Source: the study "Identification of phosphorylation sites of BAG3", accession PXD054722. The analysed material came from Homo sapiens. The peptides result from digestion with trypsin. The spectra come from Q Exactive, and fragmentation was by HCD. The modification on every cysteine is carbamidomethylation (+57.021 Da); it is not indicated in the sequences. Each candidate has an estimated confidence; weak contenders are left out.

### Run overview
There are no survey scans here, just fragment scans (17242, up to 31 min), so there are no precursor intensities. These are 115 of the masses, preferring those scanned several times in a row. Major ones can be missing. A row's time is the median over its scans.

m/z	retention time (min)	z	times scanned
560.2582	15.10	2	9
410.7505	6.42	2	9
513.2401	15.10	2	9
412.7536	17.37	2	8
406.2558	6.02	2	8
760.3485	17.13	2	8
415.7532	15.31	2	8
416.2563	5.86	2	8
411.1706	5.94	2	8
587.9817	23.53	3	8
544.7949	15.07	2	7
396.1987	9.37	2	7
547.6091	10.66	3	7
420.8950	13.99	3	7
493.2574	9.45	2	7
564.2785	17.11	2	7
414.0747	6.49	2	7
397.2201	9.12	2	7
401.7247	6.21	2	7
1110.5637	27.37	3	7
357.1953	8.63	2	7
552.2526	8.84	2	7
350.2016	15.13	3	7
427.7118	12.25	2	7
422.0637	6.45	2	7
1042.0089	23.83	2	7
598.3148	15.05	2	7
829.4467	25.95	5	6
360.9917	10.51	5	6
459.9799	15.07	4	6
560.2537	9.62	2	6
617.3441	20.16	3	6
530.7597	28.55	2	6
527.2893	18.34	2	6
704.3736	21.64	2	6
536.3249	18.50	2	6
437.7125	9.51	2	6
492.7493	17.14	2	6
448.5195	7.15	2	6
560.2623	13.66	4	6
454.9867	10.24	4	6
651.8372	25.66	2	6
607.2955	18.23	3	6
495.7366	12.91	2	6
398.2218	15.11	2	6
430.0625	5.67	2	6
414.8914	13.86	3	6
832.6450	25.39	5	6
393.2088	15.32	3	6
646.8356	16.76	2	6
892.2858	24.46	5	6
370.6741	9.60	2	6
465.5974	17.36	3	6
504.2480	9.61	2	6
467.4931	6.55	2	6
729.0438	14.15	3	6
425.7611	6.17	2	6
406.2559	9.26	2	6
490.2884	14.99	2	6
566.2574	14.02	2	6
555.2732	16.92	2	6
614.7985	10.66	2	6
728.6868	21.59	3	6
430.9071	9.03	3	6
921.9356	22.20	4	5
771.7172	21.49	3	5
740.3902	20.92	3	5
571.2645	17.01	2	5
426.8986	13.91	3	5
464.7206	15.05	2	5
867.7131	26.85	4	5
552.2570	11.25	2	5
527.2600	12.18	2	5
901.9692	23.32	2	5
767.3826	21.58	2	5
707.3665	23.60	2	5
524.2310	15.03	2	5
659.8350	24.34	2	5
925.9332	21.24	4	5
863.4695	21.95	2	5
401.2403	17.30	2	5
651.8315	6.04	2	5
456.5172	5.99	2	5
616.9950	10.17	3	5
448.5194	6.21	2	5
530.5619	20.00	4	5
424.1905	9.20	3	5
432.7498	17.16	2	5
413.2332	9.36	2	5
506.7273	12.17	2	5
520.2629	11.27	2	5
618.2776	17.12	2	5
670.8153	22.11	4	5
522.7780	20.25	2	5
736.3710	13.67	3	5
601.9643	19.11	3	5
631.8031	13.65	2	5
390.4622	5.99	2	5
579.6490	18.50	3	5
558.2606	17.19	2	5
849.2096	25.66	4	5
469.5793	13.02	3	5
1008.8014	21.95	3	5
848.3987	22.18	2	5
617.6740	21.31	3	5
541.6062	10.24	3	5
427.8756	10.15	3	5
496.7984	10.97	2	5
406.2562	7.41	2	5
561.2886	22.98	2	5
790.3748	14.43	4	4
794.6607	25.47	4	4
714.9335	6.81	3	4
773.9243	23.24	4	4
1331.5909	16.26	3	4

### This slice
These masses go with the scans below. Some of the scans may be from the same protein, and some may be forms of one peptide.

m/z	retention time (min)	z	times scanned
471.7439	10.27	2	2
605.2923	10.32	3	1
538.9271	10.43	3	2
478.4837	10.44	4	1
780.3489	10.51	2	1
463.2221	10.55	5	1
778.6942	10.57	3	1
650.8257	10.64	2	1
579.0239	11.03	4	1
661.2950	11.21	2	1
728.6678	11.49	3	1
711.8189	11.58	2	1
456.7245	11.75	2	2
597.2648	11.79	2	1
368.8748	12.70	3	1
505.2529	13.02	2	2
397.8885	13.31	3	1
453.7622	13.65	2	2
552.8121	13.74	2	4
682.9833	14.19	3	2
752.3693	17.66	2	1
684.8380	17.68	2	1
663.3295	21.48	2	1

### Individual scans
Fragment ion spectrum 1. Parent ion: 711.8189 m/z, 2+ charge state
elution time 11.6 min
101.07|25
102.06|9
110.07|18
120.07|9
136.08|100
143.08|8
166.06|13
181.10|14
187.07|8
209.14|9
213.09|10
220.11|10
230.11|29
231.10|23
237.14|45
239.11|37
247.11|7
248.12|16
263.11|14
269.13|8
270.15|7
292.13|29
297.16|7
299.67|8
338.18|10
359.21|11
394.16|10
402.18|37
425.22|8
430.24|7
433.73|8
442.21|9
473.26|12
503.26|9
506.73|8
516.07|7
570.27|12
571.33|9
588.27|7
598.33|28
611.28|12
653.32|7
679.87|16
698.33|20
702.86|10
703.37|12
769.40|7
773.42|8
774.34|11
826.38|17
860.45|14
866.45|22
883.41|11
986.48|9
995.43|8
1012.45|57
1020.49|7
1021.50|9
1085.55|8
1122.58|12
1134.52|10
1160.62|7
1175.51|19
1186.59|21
Fragment ions:
120.07	y1
248.12	y2
239.11	b2
402.18	b3
570.27	b5
698.33	b6
826.38	b7
883.41	b8
442.21	b8²⁺
1012.45	b9
506.73	b9²⁺
1175.51	b10
102.06	y1-H2O
230.11	y2-H2O
231.10	y2-NH3
394.16	y3-NH3
187.07	int. GE
292.13	int. YQ
297.16	int. PAQ
611.28	int. PAQQGE
101.07	imm(Q)
110.07	imm(H)
136.08	imm(Y)
Proposed peptides:
1) THYPAQQGEYQT (confidence 99%)
Source protein: BAG family molecular chaperone regulator 3 (BAG3, O95817)

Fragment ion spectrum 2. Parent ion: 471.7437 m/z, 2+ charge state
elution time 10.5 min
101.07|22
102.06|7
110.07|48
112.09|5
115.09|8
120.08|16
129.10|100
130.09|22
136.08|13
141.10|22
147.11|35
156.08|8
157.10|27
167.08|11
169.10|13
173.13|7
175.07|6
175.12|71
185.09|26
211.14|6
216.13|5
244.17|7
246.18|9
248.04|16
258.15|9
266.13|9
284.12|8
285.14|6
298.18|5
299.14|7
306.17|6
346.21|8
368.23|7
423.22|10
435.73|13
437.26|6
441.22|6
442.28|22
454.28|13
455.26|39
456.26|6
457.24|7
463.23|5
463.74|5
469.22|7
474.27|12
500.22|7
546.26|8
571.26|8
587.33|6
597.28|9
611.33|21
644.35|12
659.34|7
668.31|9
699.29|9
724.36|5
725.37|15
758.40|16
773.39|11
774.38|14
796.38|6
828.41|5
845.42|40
Fragment ions:
147.11	y1
346.21	y3
474.27	y4
611.33	y5
306.17	y5²⁺
758.40	y6
845.42	y7
423.22	y7²⁺
185.09	b2
469.22	b4
597.28	b5
299.14	b5²⁺
668.31	b6
796.38	b7
129.10	y1-H2O
130.09	y1-NH3
258.15	y2-NH3
456.26	y4-H2O
457.24	y4-NH3
828.41	y7-NH3
167.08	b2-H2O
157.10	a2
441.22	a4
463.23	p-NH3²⁺
500.22	int. SFHQ
101.07	imm(Q)
110.07	imm(H)
120.08	imm(F)
Proposed peptides:
1) PSFHQAQK (confidence 99%)
Source protein: BAG family molecular chaperone regulator 3 (BAG3, O95817)

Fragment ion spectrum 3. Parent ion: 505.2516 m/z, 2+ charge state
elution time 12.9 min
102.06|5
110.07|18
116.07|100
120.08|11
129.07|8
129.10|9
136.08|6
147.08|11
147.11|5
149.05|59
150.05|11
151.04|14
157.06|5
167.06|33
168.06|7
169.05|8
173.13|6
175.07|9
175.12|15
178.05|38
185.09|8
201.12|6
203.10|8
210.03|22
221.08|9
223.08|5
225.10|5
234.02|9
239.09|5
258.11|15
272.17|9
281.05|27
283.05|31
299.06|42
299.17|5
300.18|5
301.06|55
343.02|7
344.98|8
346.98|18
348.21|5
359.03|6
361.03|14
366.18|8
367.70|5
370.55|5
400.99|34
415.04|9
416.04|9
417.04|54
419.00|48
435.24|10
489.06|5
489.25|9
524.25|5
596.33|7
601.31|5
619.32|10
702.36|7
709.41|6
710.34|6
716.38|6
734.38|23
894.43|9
Fragment ions:
116.07	y1
203.10	y2
524.25	y5
734.38	y7
367.70	y7²⁺
175.07	b2
894.43	b9
185.09	y2-H2O
619.32	y6-H2O
716.38	y7-H2O
157.06	b2-H2O
258.11	b3-H2O
147.08	a2
435.24	int. PLHS
110.07	imm(H)
Proposed peptides:
1) SSTPLHSPSP (confidence 99%)
Source protein: BAG family molecular chaperone regulator 3 (BAG3, O95817)

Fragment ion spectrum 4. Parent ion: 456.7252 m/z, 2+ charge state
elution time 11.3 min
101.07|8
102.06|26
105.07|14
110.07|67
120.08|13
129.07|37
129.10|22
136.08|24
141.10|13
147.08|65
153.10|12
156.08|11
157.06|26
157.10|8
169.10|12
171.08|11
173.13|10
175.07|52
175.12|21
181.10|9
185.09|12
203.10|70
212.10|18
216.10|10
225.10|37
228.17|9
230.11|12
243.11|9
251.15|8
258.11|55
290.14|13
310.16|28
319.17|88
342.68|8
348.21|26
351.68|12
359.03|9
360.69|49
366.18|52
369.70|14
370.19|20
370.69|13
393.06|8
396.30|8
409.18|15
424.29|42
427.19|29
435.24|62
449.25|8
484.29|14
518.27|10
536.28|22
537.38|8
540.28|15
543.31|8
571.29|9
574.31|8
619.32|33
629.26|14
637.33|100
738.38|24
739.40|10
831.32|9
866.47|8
Against scan 3, the neutral mass is about 97.05 Da lighter. Shared peaks include that scan's b2. Shifted by that mass, divided by the ion's charge: scan 3's y5 to 427.19 (y4 here), y7 to 637.33 (y6 here), y7²⁺ to 319.17 (y6²⁺ here).
Fragment ions:
203.10	y2
290.14	y3
427.19	y4
540.28	y5
637.33	y6
319.17	y6²⁺
738.38	y7
369.70	y7²⁺
175.07	b2
185.09	y2-H2O
409.18	y4-H2O
619.32	y6-H2O
310.16	y6-H2O²⁺
360.69	y7-H2O²⁺
157.06	b2-H2O
258.11	b3-H2O
147.08	a2
225.10	int. HS
251.15	int. LH
348.21	int. PLH
435.24	int. PLHS
110.07	imm(H)
Proposed peptides:
1) SSTPLHSPS (confidence 99%)
Source protein: BAG family molecular chaperone regulator 3 (BAG3, O95817)

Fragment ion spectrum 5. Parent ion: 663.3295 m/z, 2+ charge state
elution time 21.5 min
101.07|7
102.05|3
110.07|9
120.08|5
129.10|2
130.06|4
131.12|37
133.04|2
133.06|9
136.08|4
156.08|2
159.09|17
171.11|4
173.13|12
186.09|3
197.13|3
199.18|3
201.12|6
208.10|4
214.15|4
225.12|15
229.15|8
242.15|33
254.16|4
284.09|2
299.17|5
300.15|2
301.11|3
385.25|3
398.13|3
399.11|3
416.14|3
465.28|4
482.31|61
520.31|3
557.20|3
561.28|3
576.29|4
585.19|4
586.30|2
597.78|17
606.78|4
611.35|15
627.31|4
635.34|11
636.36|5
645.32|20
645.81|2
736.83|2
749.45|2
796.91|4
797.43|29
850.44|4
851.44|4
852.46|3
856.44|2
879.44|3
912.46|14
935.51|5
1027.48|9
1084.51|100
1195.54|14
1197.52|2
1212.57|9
Fragment ions:
229.15	y2
385.25	y3
482.31	y4
611.35	y5
797.43	y6
912.46	y7
1027.48	y8
1084.51	y9
1212.57	y10
606.78	y10²⁺
242.15	b2
299.17	b3
597.78	b10²⁺
465.28	y4-NH3
1195.54	y10-NH3
225.12	b2-NH3
214.15	a2
186.09	int. QG
254.16	int. PR
301.11	int. QGD
416.14	int. QGDD
101.07	imm(Q)
102.05	imm(E)
159.09	imm(W)
Proposed peptides:
1) IQGDDWEPRPL (confidence 99%)
Source protein: BAG family molecular chaperone regulator 3 (BAG3, O95817)

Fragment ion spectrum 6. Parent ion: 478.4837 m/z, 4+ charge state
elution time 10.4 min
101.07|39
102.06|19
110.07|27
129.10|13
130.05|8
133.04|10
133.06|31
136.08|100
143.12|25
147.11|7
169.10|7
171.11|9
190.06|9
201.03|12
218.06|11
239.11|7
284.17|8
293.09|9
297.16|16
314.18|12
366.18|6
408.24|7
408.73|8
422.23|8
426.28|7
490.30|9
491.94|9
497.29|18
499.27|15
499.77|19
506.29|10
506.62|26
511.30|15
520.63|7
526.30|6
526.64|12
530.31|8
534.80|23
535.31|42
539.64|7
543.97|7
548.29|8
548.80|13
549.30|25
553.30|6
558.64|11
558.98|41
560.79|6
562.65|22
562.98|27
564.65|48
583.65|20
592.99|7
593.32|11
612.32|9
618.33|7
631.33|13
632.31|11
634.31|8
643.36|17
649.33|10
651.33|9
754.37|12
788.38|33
Fragment ions:
147.11	y1
284.17	y2
643.36	y5
169.10	b2
297.16	b3
129.10	y1-H2O
560.79	y9-NH3²⁺
101.07	imm(Q)
102.06	imm(E)
110.07	imm(H)
136.08	imm(Y)
Proposed peptides:
1) PAQQGEYQTHQPVYHK (confidence 35%)
Source protein: BAG family molecular chaperone regulator 3 (BAG3, O95817), if the peptide is right

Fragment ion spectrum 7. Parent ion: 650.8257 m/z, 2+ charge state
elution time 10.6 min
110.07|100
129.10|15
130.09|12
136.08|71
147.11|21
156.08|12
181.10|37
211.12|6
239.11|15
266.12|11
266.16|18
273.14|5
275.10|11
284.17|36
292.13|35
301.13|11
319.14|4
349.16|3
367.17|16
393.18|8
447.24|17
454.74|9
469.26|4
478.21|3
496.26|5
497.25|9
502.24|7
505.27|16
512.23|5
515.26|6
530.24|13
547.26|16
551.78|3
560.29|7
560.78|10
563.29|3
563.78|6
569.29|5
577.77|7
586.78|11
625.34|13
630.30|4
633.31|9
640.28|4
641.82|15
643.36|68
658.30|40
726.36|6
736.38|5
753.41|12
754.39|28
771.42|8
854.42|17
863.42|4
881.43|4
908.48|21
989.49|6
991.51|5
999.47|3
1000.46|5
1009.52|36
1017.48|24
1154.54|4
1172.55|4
Fragment ions:
147.11	y1
284.17	y2
447.24	y3
643.36	y5
771.42	y6
908.48	y7
454.74	y7²⁺
1009.52	y8
505.27	y8²⁺
292.13	b2
393.18	b3
530.24	b4
658.30	b5
854.42	b7
1017.48	b8
1154.54	b9
577.77	b9²⁺
129.10	y1-H2O
130.09	y1-NH3
266.16	y2-H2O
754.39	y6-NH3
991.51	y8-H2O
496.26	y8-H2O²⁺
560.29	y9-H2O²⁺
560.78	y9-NH3²⁺
275.10	b2-NH3
512.23	b4-H2O
640.28	b5-H2O
999.47	b8-H2O
1000.46	b8-NH3
502.24	a4
630.30	a5
989.49	a8
641.82	p-H2O²⁺
211.12	int. TH-CO
239.11	int. TH
266.12	int. HQ
273.14	int. YH-CO
301.13	int. YH
367.17	int. QTH
497.25	int. PVYH
110.07	imm(H)
136.08	imm(Y)
Proposed peptides:
1) YQTHQPVYHK (confidence 99%)
Source protein: BAG family molecular chaperone regulator 3 (BAG3, O95817)

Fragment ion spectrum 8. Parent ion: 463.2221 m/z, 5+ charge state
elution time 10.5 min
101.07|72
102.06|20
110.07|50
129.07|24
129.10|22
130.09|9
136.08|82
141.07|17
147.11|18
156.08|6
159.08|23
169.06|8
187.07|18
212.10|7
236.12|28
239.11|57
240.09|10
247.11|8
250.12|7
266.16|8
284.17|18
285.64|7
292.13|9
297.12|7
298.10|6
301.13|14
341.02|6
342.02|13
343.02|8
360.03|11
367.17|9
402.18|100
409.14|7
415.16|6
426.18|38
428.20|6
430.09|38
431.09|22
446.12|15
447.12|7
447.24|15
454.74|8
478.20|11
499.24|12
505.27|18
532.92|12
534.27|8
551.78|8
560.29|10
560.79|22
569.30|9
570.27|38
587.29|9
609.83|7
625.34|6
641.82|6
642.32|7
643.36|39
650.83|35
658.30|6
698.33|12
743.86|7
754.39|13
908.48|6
Relative to scan 1, this peptide measures about 889.45 Da heavier. Recurring here: that scan's b2, b3, b5 and b6.
Fragment ions:
147.11	y1
284.17	y2
447.24	y3
643.36	y5
908.48	y7
454.74	y7²⁺
505.27	y8²⁺
569.30	y9²⁺
650.83	y10²⁺
743.86	y12²⁺
239.11	b2
402.18	b3
499.24	b4
250.12	b4²⁺
570.27	b5
285.64	b5²⁺
698.33	b6
129.10	y1-H2O
130.09	y1-NH3
266.16	y2-H2O
754.39	y6-NH3
560.29	y9-H2O²⁺
560.79	y9-NH3²⁺
641.82	y10-H2O²⁺
642.32	y10-NH3²⁺
159.08	int. GE-CO
169.06	int. GE-H2O
187.07	int. GE
292.13	int. YQ
301.13	int. HY
367.17	int. QTH
101.07	imm(Q)
102.06	imm(E)
110.07	imm(H)
136.08	imm(Y)
Proposed peptides:
1) THYPAQQGEYQTHQPVYHK (confidence 99%)
Source protein: BAG family molecular chaperone regulator 3 (BAG3, O95817)

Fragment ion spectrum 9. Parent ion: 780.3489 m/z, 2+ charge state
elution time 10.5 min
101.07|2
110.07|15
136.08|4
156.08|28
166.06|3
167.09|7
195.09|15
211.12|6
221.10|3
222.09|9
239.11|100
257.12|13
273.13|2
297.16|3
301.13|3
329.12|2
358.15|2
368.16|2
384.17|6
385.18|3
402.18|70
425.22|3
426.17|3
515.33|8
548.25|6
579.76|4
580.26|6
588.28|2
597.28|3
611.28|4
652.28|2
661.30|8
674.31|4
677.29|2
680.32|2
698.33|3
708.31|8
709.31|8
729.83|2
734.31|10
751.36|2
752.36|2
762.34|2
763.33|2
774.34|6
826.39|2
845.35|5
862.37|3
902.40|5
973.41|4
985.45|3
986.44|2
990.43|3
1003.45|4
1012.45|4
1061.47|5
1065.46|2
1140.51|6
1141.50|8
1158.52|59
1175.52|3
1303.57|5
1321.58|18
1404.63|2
Against scan 1, this peptide measures about 137.06 Da heavier. Shared peaks include that scan's b2, b3, b6, b7, b9 and b10. Moved by the same mass: that scan's y1 to 257.12 (y2 here), y2 to 385.18 (y3 here).
Fragment ions:
156.08	y1
257.12	y2
385.18	y3
548.25	y4
677.29	y5
734.31	y6
862.37	y7
990.43	y8
1061.47	y9
1158.52	y10
579.76	y10²⁺
1321.58	y11
661.30	y11²⁺
729.83	y12²⁺
239.11	b2
402.18	b3
698.33	b6
826.39	b7
1012.45	b9
1175.52	b10
1303.57	b11
652.28	b11²⁺
1404.63	b12
368.16	y3-NH3
845.35	y7-NH3
973.41	y8-NH3
1140.51	y10-H2O
1141.50	y10-NH3
221.10	b2-H2O
384.17	b3-H2O
680.32	b6-H2O
211.12	a2
273.13	int. HY-CO
297.16	int. PAQ
301.13	int. HY
425.22	int. PAQQ
611.28	int. PAQQGE
101.07	imm(Q)
110.07	imm(H)
136.08	imm(Y)
Proposed peptides:
1) THYPAQQGEYQTH (confidence 99%)
Source protein: BAG family molecular chaperone regulator 3 (BAG3, O95817)

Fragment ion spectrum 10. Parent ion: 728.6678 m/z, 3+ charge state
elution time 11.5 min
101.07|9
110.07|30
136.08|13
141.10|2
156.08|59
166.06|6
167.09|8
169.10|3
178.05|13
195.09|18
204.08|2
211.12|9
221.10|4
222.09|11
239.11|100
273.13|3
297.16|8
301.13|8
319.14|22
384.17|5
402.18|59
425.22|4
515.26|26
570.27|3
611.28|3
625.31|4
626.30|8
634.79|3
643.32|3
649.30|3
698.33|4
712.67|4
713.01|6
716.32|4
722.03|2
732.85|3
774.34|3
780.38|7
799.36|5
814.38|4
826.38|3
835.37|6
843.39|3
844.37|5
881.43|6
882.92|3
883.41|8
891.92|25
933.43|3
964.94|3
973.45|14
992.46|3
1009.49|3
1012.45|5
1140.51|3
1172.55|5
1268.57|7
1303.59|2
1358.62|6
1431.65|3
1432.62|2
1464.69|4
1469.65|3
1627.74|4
Relative to scan 8, this peptide measures about 128.09 Da lighter. Shared peaks include that scan's b2, b3, b5 and b6. Shifted by that mass: that scan's y2 to 156.08 (y1 here), y3 to 319.14 (y2 here), y5 to 515.26 (y4 here), y7 to 780.38 (y6 here).
Fragment ions:
156.08	y1
319.14	y2
515.26	y4
643.32	y5
780.38	y6
881.43	y7
1009.49	y8
1172.55	y9
1358.62	y11
843.39	y14²⁺
891.92	y15²⁺
973.45	y16²⁺
649.30	y16³⁺
239.11	b2
402.18	b3
570.27	b5
698.33	b6
826.38	b7
883.41	b8
1012.45	b9
835.37	b14²⁺
933.43	b16²⁺
301.13	y2-H2O
626.30	y5-NH3
992.46	y8-NH3
1469.65	y12-NH3
799.36	y13-NH3²⁺
882.92	y15-H2O²⁺
964.94	y16-NH3²⁺
221.10	b2-H2O
384.17	b3-H2O
211.12	a2
141.10	int. PA-CO
169.10	int. PA
297.16	int. PAQ
425.22	int. PAQQ
611.28	int. PAQQGE
101.07	imm(Q)
110.07	imm(H)
136.08	imm(Y)
Proposed peptides:
1) THYPAQQGEYQTHQPVYH (confidence 99%)
Source protein: BAG family molecular chaperone regulator 3 (BAG3, O95817)

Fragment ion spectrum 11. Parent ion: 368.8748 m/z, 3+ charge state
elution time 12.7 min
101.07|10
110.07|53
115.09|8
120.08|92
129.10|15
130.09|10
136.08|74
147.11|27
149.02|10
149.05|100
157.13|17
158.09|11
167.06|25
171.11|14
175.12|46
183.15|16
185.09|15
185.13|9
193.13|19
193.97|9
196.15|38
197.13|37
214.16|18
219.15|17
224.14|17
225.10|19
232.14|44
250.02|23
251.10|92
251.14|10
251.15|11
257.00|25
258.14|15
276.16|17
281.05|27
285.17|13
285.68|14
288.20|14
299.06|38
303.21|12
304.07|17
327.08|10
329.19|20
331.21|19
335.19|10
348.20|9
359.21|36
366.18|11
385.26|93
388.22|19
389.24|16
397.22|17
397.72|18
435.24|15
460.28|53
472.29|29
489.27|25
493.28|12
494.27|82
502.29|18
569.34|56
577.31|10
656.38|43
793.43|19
Fragment ions:
175.12	y1
288.20	y2
385.26	y3
193.13	y3²⁺
472.29	y4
569.34	y5
285.17	y5²⁺
656.38	y6
793.43	y7
397.22	y7²⁺
502.29	y9²⁺
335.19	y9³⁺
158.09	y1-NH3
388.22	y7-H2O²⁺
493.28	y9-H2O²⁺
171.11	a2
348.20	int. PLH
435.24	int. PLHS
110.07	imm(H)
Proposed peptides:
1) TPLHSPSPIR (confidence 90%)
Source protein: BAG family molecular chaperone regulator 3 (BAG3, O95817)

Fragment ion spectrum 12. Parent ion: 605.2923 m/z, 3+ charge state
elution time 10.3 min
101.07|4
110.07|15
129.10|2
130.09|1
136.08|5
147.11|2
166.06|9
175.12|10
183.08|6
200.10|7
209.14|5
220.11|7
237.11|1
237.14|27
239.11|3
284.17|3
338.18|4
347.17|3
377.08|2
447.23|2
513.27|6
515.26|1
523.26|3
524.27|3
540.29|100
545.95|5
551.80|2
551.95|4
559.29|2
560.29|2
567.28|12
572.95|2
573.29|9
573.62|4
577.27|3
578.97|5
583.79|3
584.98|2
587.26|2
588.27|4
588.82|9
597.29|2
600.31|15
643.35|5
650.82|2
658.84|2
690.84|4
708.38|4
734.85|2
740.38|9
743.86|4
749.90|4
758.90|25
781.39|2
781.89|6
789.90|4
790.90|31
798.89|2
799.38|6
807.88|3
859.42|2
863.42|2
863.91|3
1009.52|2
Compared with scan 8, this peptide measures about 498.22 Da lighter. The peaks in common include that scan's y1, y2, y3, y5, y10²⁺ and y12²⁺. Shifted by that mass: that scan's b6 to 200.10 (b2 here).
Fragment ions:
147.11	y1
284.17	y2
447.23	y3
643.35	y5
1009.52	y8
650.82	y10²⁺
743.86	y12²⁺
807.88	y13²⁺
200.10	b2
129.10	y1-H2O
130.09	y1-NH3
560.29	y9-H2O²⁺
734.85	y12-H2O²⁺
798.89	y13-H2O²⁺
799.38	y13-NH3²⁺
183.08	b2-NH3
101.07	imm(Q)
110.07	imm(H)
136.08	imm(Y)
Proposed peptides:
1) AQQGEYQTHQPVYHK (confidence 95%)
Source protein: BAG family molecular chaperone regulator 3 (BAG3, O95817)

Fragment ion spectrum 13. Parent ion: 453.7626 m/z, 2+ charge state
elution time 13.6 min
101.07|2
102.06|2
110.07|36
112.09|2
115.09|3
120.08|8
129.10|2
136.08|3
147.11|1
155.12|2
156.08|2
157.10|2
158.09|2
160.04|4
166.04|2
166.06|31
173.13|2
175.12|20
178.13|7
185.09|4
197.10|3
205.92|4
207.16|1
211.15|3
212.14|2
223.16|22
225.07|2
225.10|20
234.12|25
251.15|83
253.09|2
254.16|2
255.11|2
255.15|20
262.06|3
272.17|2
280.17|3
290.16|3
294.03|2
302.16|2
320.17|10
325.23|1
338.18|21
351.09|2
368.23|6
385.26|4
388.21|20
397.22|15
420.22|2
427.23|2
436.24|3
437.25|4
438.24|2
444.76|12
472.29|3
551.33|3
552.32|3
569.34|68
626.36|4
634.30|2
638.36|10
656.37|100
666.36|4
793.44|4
Against scan 11, this peptide measures about 198.09 Da lighter. The peaks in common include that scan's y1, y3, y4, y5, y6, y7 and y7²⁺.
Fragment ions:
175.12	y1
385.26	y3
472.29	y4
569.34	y5
656.37	y6
793.44	y7
397.22	y7²⁺
251.15	b2
338.18	b3
158.09	y1-NH3
368.23	y3-NH3
551.33	y5-H2O
552.32	y5-NH3
638.36	y6-H2O
388.21	y7-H2O²⁺
320.17	b3-H2O
223.16	a2
444.76	p-H2O²⁺
157.10	int. SP-CO
185.09	int. SP
197.10	int. HS-CO
211.15	int. PI
225.10	int. HS
110.07	imm(H)
112.09	imm(R-NH3)
Proposed peptides:
1) LHSPSPIR (confidence 99%)
Source protein: BAG family molecular chaperone regulator 3 (BAG3, O95817)

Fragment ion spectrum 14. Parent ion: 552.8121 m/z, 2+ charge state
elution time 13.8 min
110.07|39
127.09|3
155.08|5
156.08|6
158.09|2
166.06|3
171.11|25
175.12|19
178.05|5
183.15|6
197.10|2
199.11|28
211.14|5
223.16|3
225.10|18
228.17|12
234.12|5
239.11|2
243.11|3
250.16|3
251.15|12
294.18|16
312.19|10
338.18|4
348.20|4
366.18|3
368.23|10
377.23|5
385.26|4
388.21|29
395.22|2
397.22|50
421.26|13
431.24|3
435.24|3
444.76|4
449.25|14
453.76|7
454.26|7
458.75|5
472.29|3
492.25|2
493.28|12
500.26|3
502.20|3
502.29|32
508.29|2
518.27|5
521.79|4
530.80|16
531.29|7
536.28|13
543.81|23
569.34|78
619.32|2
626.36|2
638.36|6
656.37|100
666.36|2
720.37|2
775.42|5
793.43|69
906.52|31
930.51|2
Same neutral mass as scan 11, at another charge. Recurring here: that scan's y1, y3, y4, y5, y6, y7, y7²⁺ and y9²⁺.
Fragment ions:
175.12	y1
385.26	y3
472.29	y4
569.34	y5
656.37	y6
793.43	y7
397.22	y7²⁺
906.52	y8
453.76	y8²⁺
502.29	y9²⁺
199.11	b2
312.19	b3
449.25	b4
536.28	b5
720.37	b7
930.51	b9
158.09	y1-NH3
368.23	y3-NH3
638.36	y6-H2O
775.42	y7-H2O
388.21	y7-H2O²⁺
444.76	y8-H2O²⁺
493.28	y9-H2O²⁺
294.18	b3-H2O
431.24	b4-H2O
518.27	b5-H2O
171.11	a2
421.26	a4
508.29	a5
543.81	p-H2O²⁺
183.15	int. PL-CO
197.10	int. HS-CO
211.14	int. PL
223.16	int. LH-CO
225.10	int. HS
251.15	int. LH
338.18	int. LHS
348.20	int. PLH
435.24	int. PLHS
619.32	int. PLHSPS
110.07	imm(H)
454.26	y8²⁺ 13C
Proposed peptides:
1) TPLHSPSPIR (confidence 99%)
Source protein: BAG family molecular chaperone regulator 3 (BAG3, O95817)

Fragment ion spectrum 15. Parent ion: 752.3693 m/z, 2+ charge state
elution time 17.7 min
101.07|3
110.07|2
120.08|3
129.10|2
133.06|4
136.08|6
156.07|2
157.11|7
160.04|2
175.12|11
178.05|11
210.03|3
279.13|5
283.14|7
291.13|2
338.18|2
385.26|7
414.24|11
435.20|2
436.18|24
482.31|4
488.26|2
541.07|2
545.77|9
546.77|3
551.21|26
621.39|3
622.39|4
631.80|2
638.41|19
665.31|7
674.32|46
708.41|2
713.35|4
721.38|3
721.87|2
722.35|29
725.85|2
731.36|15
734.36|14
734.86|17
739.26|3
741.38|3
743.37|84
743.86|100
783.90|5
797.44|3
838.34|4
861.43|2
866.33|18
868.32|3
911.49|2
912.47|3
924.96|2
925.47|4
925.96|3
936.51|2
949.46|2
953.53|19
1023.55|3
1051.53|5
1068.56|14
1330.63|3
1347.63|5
Fragment ions:
175.12	y1
385.26	y3
638.41	y5
953.53	y7
1068.56	y8
631.80	y10²⁺
436.18	b4
551.21	b5
866.33	b7
665.31	b11²⁺
157.11	y1-H2O
936.51	y7-NH3
1051.53	y8-NH3
838.34	a7
743.37	p-H2O²⁺
743.86	p-NH3²⁺
101.07	imm(Q)
Proposed peptides:
1) IQGDDWEPRPLR with a sodium ion in place of a proton (+21.982 Da) (unlocalised) (confidence 90%)
Source protein: BAG family molecular chaperone regulator 3 (BAG3, O95817)

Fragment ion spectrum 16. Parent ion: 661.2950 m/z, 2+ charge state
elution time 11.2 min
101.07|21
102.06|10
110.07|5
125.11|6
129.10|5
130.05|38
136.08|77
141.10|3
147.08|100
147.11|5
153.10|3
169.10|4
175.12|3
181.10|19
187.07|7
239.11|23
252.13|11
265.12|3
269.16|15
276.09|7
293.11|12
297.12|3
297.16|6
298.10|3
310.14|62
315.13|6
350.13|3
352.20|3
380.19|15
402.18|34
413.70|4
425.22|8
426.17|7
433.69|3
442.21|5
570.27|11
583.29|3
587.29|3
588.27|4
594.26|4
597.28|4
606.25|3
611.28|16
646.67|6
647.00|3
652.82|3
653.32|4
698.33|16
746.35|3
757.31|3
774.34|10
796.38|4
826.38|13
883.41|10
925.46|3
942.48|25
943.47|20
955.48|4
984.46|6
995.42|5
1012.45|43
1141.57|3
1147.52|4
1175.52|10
Against scan 1, the neutral mass is about 101.05 Da lighter. The peaks in common include scan 1's b3, b5, b6, b7, b8, b8²⁺, b9 and b10. Shifted by that mass: that scan's y2 to 147.08 (y1 here).
Fragment ions:
147.08	y1
310.14	y2
239.11	b2
402.18	b3
570.27	b5
698.33	b6
826.38	b7
413.70	b7²⁺
883.41	b8
442.21	b8²⁺
1012.45	b9
1175.52	b10
130.05	y1-NH3
293.11	y2-NH3
606.25	y5-H2O
433.69	b8-NH3²⁺
995.42	b9-NH3
984.46	a9
1147.52	a10
141.10	int. PA-CO
169.10	int. PA
187.07	int. GE
297.12	int. QGE-H2O
297.16	int. PAQ
315.13	int. QGE
350.13	int. GEY
611.28	int. PAQQGE
101.07	imm(Q)
102.06	imm(E)
110.07	imm(H)
136.08	imm(Y)
Proposed peptides:
1) THYPAQQGEYQ (confidence 99%)
Source protein: BAG family molecular chaperone regulator 3 (BAG3, O95817)

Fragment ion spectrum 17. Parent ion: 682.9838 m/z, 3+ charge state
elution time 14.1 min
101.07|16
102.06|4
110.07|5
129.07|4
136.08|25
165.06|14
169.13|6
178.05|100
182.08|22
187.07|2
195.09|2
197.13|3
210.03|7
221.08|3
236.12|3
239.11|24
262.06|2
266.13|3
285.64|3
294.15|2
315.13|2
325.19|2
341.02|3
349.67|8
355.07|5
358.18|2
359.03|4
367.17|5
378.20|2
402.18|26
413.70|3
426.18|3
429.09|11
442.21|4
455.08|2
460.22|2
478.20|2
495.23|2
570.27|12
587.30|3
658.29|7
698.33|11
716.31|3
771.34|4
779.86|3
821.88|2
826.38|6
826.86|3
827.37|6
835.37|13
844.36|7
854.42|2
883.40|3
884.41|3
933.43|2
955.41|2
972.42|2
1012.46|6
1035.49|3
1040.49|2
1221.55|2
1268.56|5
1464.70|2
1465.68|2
Against scan 10, this peptide measures about 137.05 Da lighter. Shared peaks include scan 10's b3, b5, b6, b7, b8, b9, b14²⁺ and b16²⁺. Shifted by that mass: scan 10's y4 to 378.20 (y3 here), y9 to 1035.49 (y8 here), y11 to 1221.55 (y10 here).
Fragment ions:
182.08	y1
378.20	y3
1035.49	y8
1221.55	y10
239.11	b2
402.18	b3
570.27	b5
285.64	b5²⁺
698.33	b6
349.67	b6²⁺
826.38	b7
413.70	b7²⁺
883.40	b8
442.21	b8²⁺
1012.46	b9
771.34	b13²⁺
835.37	b14²⁺
933.43	b16²⁺
854.42	y7-H2O
826.86	b14-NH3²⁺
169.13	int. PV-CO
187.07	int. GE
197.13	int. PV
266.13	int. HQ
315.13	int. QGE
325.19	int. QPV
367.17	int. QTH
460.22	int. YPAQ
495.23	int. QTHQ
101.07	imm(Q)
102.06	imm(E)
110.07	imm(H)
136.08	imm(Y)
884.41	b8 13C
Proposed peptides:
1) THYPAQQGEYQTHQPVY (confidence 99%)
Source protein: BAG family molecular chaperone regulator 3 (BAG3, O95817)

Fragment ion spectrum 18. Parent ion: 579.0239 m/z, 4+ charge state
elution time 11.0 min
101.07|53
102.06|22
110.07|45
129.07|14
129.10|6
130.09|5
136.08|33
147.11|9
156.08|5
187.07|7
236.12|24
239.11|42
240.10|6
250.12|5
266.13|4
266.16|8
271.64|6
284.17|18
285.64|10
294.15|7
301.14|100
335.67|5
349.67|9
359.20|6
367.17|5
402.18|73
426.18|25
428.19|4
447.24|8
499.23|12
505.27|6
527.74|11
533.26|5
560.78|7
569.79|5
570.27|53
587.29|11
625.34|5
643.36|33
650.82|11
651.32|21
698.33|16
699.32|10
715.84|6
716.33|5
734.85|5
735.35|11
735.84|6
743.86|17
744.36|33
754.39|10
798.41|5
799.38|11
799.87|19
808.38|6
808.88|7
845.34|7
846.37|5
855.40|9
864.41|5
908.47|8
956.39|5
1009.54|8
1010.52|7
Compared with scan 8, this peptide measures about 0.99 Da heavier. Recurring here: scan 8's b5, b5²⁺, b6, y1, y2, y3, y5 and y8²⁺. Moved by the same mass, divided by the ion's charge: that scan's y9²⁺ to 569.79, y10²⁺ to 651.32, y12²⁺ to 744.36.
Fragment ions:
147.11	y1
284.17	y2
447.24	y3
643.36	y5
505.27	y8²⁺
569.79	y9²⁺
651.32	y10²⁺
715.84	y11²⁺
744.36	y12²⁺
808.38	y13²⁺
239.11	b2
402.18	b3
499.23	b4
250.12	b4²⁺
570.27	b5
285.64	b5²⁺
698.33	b6
349.67	b6²⁺
129.10	y1-H2O
130.09	y1-NH3
266.16	y2-H2O
754.39	y6-NH3
560.78	y9-H2O²⁺
735.35	y12-H2O²⁺
735.84	y12-NH3²⁺
799.38	y13-H2O²⁺
799.87	y13-NH3²⁺
187.07	int. GE
266.13	int. HQ
367.17	int. THQ
101.07	imm(Q)
102.06	imm(E)
110.07	imm(H)
136.08	imm(Y)
808.88	y13²⁺ 13C
Proposed peptides:
1) THYPAQQGEYQ[+0.9840]THQPVYHK (confidence 95%)
Source protein: BAG family molecular chaperone regulator 3 (BAG3, O95817)

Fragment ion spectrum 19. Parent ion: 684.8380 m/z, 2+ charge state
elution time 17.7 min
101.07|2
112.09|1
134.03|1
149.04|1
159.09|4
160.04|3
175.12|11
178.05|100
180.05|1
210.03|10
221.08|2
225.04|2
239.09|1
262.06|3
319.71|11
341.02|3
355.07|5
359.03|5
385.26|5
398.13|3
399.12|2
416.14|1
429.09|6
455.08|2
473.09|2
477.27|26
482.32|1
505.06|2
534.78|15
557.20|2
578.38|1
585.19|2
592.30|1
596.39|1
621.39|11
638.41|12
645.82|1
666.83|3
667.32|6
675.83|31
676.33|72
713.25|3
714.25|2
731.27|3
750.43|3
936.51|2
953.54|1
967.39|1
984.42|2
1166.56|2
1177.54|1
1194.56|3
Relative to scan 15, this peptide measures about 135.06 Da lighter. The peaks in common include scan 15's y1, y3, y5 and y7. Moved by the same mass: scan 15's b5 to 416.14 (b4 here), b7 to 731.27 (b6 here).
Fragment ions:
175.12	y1
385.26	y3
638.41	y5
319.71	y5²⁺
953.54	y7
477.27	y7²⁺
534.78	y8²⁺
592.30	y9²⁺
416.14	b4
731.27	b6
984.42	b8
1194.56	b10
621.39	y5-NH3
750.43	y6-NH3
936.51	y7-NH3
1166.56	y9-NH3
398.13	b4-H2O
399.12	b4-NH3
585.19	b5-NH3
713.25	b6-H2O
967.39	b8-NH3
1177.54	b10-NH3
101.07	a1
675.83	p-H2O²⁺
676.33	p-NH3²⁺
112.09	imm(R-NH3)
159.09	imm(W)
Proposed peptides:
1) QGDDWEPRPLR (confidence 99%)
Source protein: BAG family molecular chaperone regulator 3 (BAG3, O95817)

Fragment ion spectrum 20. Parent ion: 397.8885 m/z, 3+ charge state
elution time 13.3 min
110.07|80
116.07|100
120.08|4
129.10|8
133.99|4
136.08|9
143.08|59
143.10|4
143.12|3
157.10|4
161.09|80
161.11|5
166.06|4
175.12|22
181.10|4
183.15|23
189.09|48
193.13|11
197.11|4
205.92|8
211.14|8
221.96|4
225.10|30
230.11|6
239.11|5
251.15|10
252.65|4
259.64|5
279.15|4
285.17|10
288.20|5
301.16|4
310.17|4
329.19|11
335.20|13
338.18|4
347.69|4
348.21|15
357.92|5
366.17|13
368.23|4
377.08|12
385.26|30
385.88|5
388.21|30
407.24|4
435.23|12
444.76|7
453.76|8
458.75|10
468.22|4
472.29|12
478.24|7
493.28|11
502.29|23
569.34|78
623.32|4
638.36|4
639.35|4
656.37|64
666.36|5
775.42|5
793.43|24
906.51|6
Against scan 14, this peptide measures about 87.03 Da heavier. Shared peaks include scan 14's y3, y4, y5, y6, y7, y8, y8²⁺ and y9²⁺. Shifted by that mass: scan 14's b5 to 623.32 (b6 here).
Fragment ions:
175.12	y1
288.20	y2
385.26	y3
193.13	y3²⁺
472.29	y4
569.34	y5
285.17	y5²⁺
656.37	y6
793.43	y7
906.51	y8
453.76	y8²⁺
502.29	y9²⁺
335.20	y9³⁺
189.09	b2
623.32	b6
368.23	y3-NH3
638.36	y6-H2O
639.35	y6-NH3
775.42	y7-H2O
388.21	y7-H2O²⁺
444.76	y8-H2O²⁺
493.28	y9-H2O²⁺
259.64	b5-H2O²⁺
161.09	a2
183.15	int. PL-CO
197.11	int. HS-CO
211.14	int. PL
225.10	int. HS
251.15	int. LH
338.18	int. LHS
348.21	int. PLH
435.23	int. PLHS
110.07	imm(H)
Proposed peptides:
1) STPLHSPSPIR (confidence 99%)
Source protein: BAG family molecular chaperone regulator 3 (BAG3, O95817)

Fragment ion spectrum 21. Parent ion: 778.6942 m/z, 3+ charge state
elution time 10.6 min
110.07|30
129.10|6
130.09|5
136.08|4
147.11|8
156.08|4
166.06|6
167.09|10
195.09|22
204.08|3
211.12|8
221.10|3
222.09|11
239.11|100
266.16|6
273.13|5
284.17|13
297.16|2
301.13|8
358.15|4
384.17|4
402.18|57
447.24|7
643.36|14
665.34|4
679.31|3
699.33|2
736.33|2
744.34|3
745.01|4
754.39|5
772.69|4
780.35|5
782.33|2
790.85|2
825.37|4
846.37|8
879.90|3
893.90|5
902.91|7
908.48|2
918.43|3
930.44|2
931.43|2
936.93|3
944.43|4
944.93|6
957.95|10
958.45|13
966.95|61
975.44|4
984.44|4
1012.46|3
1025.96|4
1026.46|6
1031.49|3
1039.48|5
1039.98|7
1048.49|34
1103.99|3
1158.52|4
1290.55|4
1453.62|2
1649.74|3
Fragment ions: none made
Proposed peptides: unassigned

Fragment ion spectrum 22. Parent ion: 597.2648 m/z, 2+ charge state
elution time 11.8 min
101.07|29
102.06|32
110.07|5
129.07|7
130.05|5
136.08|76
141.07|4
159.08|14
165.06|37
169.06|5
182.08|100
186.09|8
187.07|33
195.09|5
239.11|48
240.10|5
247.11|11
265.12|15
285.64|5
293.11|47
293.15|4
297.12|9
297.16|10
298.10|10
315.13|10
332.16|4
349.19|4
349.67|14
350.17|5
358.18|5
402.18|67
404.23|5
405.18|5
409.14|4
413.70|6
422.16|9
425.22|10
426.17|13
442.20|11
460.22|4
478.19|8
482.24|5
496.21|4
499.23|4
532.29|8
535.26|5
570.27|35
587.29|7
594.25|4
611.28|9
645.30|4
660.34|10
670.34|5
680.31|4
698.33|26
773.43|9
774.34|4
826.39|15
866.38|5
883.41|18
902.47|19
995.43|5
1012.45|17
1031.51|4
Against scan 16, the neutral mass is about 128.06 Da lighter. Shared peaks include that scan's b3, b5, b6, b7, b7²⁺, b8, b8²⁺ and b9. Moved by the same mass: that scan's y2 to 182.08 (y1 here).
Fragment ions:
182.08	y1
496.21	y4
239.11	b2
402.18	b3
499.23	b4
570.27	b5
285.64	b5²⁺
698.33	b6
349.67	b6²⁺
826.39	b7
413.70	b7²⁺
883.41	b8
442.20	b8²⁺
1012.45	b9
293.11	y2-H2O
478.19	y4-H2O
774.34	y7-H2O
680.31	b6-H2O
405.18	b7-NH3²⁺
866.38	b8-NH3
995.43	b9-NH3
670.34	a6
159.08	int. GE-CO
169.06	int. GE-H2O
186.09	int. QG
187.07	int. GE
297.12	int. QGE-H2O
297.16	int. PAQ
315.13	int. QGE
332.16	int. YPA
460.22	int. YPAQ
482.24	int. PAQQG
611.28	int. PAQQGE
101.07	imm(Q)
102.06	imm(E)
110.07	imm(H)
136.08	imm(Y)
Proposed peptides:
1) THYPAQQGEY (confidence 99%)
Source protein: BAG family molecular chaperone regulator 3 (BAG3, O95817)

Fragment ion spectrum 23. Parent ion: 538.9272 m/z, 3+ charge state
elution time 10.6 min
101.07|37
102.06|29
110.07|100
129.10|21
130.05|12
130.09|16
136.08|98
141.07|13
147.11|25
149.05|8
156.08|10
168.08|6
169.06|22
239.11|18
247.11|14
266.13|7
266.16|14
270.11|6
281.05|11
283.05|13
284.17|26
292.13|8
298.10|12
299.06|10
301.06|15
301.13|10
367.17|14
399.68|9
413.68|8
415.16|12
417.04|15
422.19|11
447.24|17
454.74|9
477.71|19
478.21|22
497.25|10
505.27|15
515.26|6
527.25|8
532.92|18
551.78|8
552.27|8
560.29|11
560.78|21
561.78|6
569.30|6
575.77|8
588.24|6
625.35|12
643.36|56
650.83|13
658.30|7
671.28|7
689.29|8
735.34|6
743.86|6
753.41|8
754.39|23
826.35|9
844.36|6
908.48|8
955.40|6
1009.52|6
Compared with scan 12, this peptide measures about 199.10 Da lighter. The peaks in common include scan 12's y1, y2, y3, y5, y8, y10²⁺ and y12²⁺.
Fragment ions:
147.11	y1
284.17	y2
447.24	y3
643.36	y5
908.48	y7
454.74	y7²⁺
1009.52	y8
505.27	y8²⁺
569.30	y9²⁺
650.83	y10²⁺
743.86	y12²⁺
844.36	b7
129.10	y1-H2O
130.09	y1-NH3
266.16	y2-H2O
754.39	y6-NH3
560.29	y9-H2O²⁺
560.78	y9-NH3²⁺
735.34	y12-NH3²⁺
168.08	b2-H2O
169.06	b2-NH3
298.10	b3-NH3
588.24	b5-H2O
689.29	b6-H2O
826.35	b7-H2O
413.68	b7-H2O²⁺
955.40	b8-NH3
477.71	b8-H2O²⁺
478.21	b8-NH3²⁺
575.77	b10-H2O²⁺
101.07	a1
532.92	p-H2O³⁺
239.11	int. TH
266.13	int. HQ
292.13	int. YQ
301.13	int. YH
367.17	int. QTH
497.25	int. PVYH
102.06	imm(E)
110.07	imm(H)
136.08	imm(Y)
Proposed peptides:
1) QGEYQTHQPVYHK (confidence 99%)
Source protein: BAG family molecular chaperone regulator 3 (BAG3, O95817)

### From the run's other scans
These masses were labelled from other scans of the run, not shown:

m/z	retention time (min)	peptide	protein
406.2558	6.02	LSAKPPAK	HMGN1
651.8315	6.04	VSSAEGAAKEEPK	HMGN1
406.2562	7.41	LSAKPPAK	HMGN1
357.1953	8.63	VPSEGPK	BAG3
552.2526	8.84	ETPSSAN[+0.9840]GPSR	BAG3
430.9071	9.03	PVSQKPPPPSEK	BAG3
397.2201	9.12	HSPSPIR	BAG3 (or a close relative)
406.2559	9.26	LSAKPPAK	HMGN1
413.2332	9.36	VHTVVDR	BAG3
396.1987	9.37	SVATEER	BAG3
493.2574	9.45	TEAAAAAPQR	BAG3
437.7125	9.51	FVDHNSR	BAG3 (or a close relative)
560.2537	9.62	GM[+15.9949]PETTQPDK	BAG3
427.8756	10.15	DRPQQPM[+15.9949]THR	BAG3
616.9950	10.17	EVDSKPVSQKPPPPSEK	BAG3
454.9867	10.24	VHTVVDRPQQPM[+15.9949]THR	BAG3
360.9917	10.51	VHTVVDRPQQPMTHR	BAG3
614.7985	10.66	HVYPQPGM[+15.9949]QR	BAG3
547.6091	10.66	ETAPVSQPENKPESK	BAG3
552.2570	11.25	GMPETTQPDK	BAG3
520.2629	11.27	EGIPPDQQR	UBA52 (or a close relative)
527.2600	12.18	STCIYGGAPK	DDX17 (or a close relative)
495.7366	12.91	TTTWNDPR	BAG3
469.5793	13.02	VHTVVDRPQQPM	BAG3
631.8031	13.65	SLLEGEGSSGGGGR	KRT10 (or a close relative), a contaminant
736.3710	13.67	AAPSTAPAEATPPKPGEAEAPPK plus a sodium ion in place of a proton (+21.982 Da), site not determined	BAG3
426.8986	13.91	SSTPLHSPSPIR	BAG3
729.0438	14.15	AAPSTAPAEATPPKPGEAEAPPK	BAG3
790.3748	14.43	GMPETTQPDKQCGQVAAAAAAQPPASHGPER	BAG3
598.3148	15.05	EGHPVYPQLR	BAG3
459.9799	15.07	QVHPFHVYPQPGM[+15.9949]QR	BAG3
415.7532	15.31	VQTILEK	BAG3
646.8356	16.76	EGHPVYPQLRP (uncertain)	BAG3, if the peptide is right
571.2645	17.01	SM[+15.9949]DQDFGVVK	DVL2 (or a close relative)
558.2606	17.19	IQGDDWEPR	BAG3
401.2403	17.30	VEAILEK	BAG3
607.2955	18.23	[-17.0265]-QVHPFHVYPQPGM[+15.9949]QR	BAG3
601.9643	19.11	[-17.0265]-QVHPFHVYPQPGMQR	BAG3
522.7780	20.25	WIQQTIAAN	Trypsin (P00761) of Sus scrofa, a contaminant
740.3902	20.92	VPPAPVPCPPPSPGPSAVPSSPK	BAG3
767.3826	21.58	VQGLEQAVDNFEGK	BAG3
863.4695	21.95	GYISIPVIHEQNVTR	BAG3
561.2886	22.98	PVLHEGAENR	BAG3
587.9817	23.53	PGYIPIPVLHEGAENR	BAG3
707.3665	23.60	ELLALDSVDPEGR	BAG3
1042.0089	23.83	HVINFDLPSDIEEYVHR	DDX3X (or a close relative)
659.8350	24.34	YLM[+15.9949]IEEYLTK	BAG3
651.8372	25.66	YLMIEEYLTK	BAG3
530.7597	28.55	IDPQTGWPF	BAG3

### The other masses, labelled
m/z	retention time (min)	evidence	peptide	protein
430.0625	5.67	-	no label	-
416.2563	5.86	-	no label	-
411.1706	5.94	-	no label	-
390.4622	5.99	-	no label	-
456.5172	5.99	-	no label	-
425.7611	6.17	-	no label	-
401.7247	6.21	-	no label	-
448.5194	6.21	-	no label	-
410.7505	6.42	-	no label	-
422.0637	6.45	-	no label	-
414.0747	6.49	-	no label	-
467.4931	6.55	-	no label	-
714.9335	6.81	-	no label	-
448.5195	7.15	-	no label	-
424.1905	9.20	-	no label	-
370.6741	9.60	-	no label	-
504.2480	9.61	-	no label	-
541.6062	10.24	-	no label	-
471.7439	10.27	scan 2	PSFHQAQK	BAG3
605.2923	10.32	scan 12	AQQGEYQTHQPVYHK	BAG3
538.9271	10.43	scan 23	QGEYQTHQPVYHK	BAG3
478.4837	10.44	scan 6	PAQQGEYQTHQPVYHK (only a guess)	BAG3, if the peptide is right
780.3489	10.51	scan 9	THYPAQQGEYQTH	BAG3
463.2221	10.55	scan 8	THYPAQQGEYQTHQPVYHK	BAG3
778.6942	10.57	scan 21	no label	-
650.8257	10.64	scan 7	YQTHQPVYHK	BAG3
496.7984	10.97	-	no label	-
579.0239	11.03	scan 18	THYPAQQGEYQ[+0.9840]THQPVYHK	BAG3
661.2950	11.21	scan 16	THYPAQQGEYQ	BAG3
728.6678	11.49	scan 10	THYPAQQGEYQTHQPVYH	BAG3
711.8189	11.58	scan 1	THYPAQQGEYQT	BAG3
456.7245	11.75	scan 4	SSTPLHSPS	BAG3
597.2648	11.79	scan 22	THYPAQQGEY	BAG3
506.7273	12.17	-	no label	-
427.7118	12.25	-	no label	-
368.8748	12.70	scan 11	TPLHSPSPIR	BAG3
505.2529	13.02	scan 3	SSTPLHSPSP	BAG3
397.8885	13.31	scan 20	STPLHSPSPIR	BAG3
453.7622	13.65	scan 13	LHSPSPIR	BAG3
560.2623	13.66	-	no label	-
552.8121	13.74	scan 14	TPLHSPSPIR	BAG3
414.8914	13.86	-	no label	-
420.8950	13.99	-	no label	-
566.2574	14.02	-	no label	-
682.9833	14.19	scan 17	THYPAQQGEYQTHQPVY	BAG3
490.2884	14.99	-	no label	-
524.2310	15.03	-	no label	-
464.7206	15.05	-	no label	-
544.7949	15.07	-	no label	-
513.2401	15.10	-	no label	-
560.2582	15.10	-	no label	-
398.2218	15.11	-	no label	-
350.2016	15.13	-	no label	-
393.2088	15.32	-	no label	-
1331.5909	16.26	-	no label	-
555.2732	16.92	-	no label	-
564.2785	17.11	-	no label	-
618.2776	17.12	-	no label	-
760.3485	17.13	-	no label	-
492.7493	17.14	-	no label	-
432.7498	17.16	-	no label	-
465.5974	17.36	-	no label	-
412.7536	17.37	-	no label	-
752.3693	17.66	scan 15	IQGDDWEPRPLR + a sodium ion in place of a proton (+21.982 Da) (site open)	BAG3
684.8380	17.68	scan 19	QGDDWEPRPLR	BAG3
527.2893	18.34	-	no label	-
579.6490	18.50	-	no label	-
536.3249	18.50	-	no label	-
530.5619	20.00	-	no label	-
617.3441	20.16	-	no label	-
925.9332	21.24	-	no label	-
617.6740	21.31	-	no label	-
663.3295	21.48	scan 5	IQGDDWEPRPL	BAG3
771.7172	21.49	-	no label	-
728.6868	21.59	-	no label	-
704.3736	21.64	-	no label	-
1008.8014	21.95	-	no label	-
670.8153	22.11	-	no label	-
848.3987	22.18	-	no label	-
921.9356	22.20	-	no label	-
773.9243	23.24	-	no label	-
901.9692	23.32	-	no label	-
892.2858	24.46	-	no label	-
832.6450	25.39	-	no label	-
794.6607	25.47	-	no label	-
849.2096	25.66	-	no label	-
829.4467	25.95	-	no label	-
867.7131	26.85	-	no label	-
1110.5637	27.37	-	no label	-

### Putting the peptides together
- Scans 1, 2, 3, 4, 5, 7, 8, 9, 10, 11, 12, 13, 14, 15, 16, 17, 18, 19, 20, 22 and 23: 19 peptides of BAG family molecular chaperone regulator 3 (BAG3, O95817). These scans cover residues 223-261 and 283-294 of its 575 residues. Scan 6 may belong here too.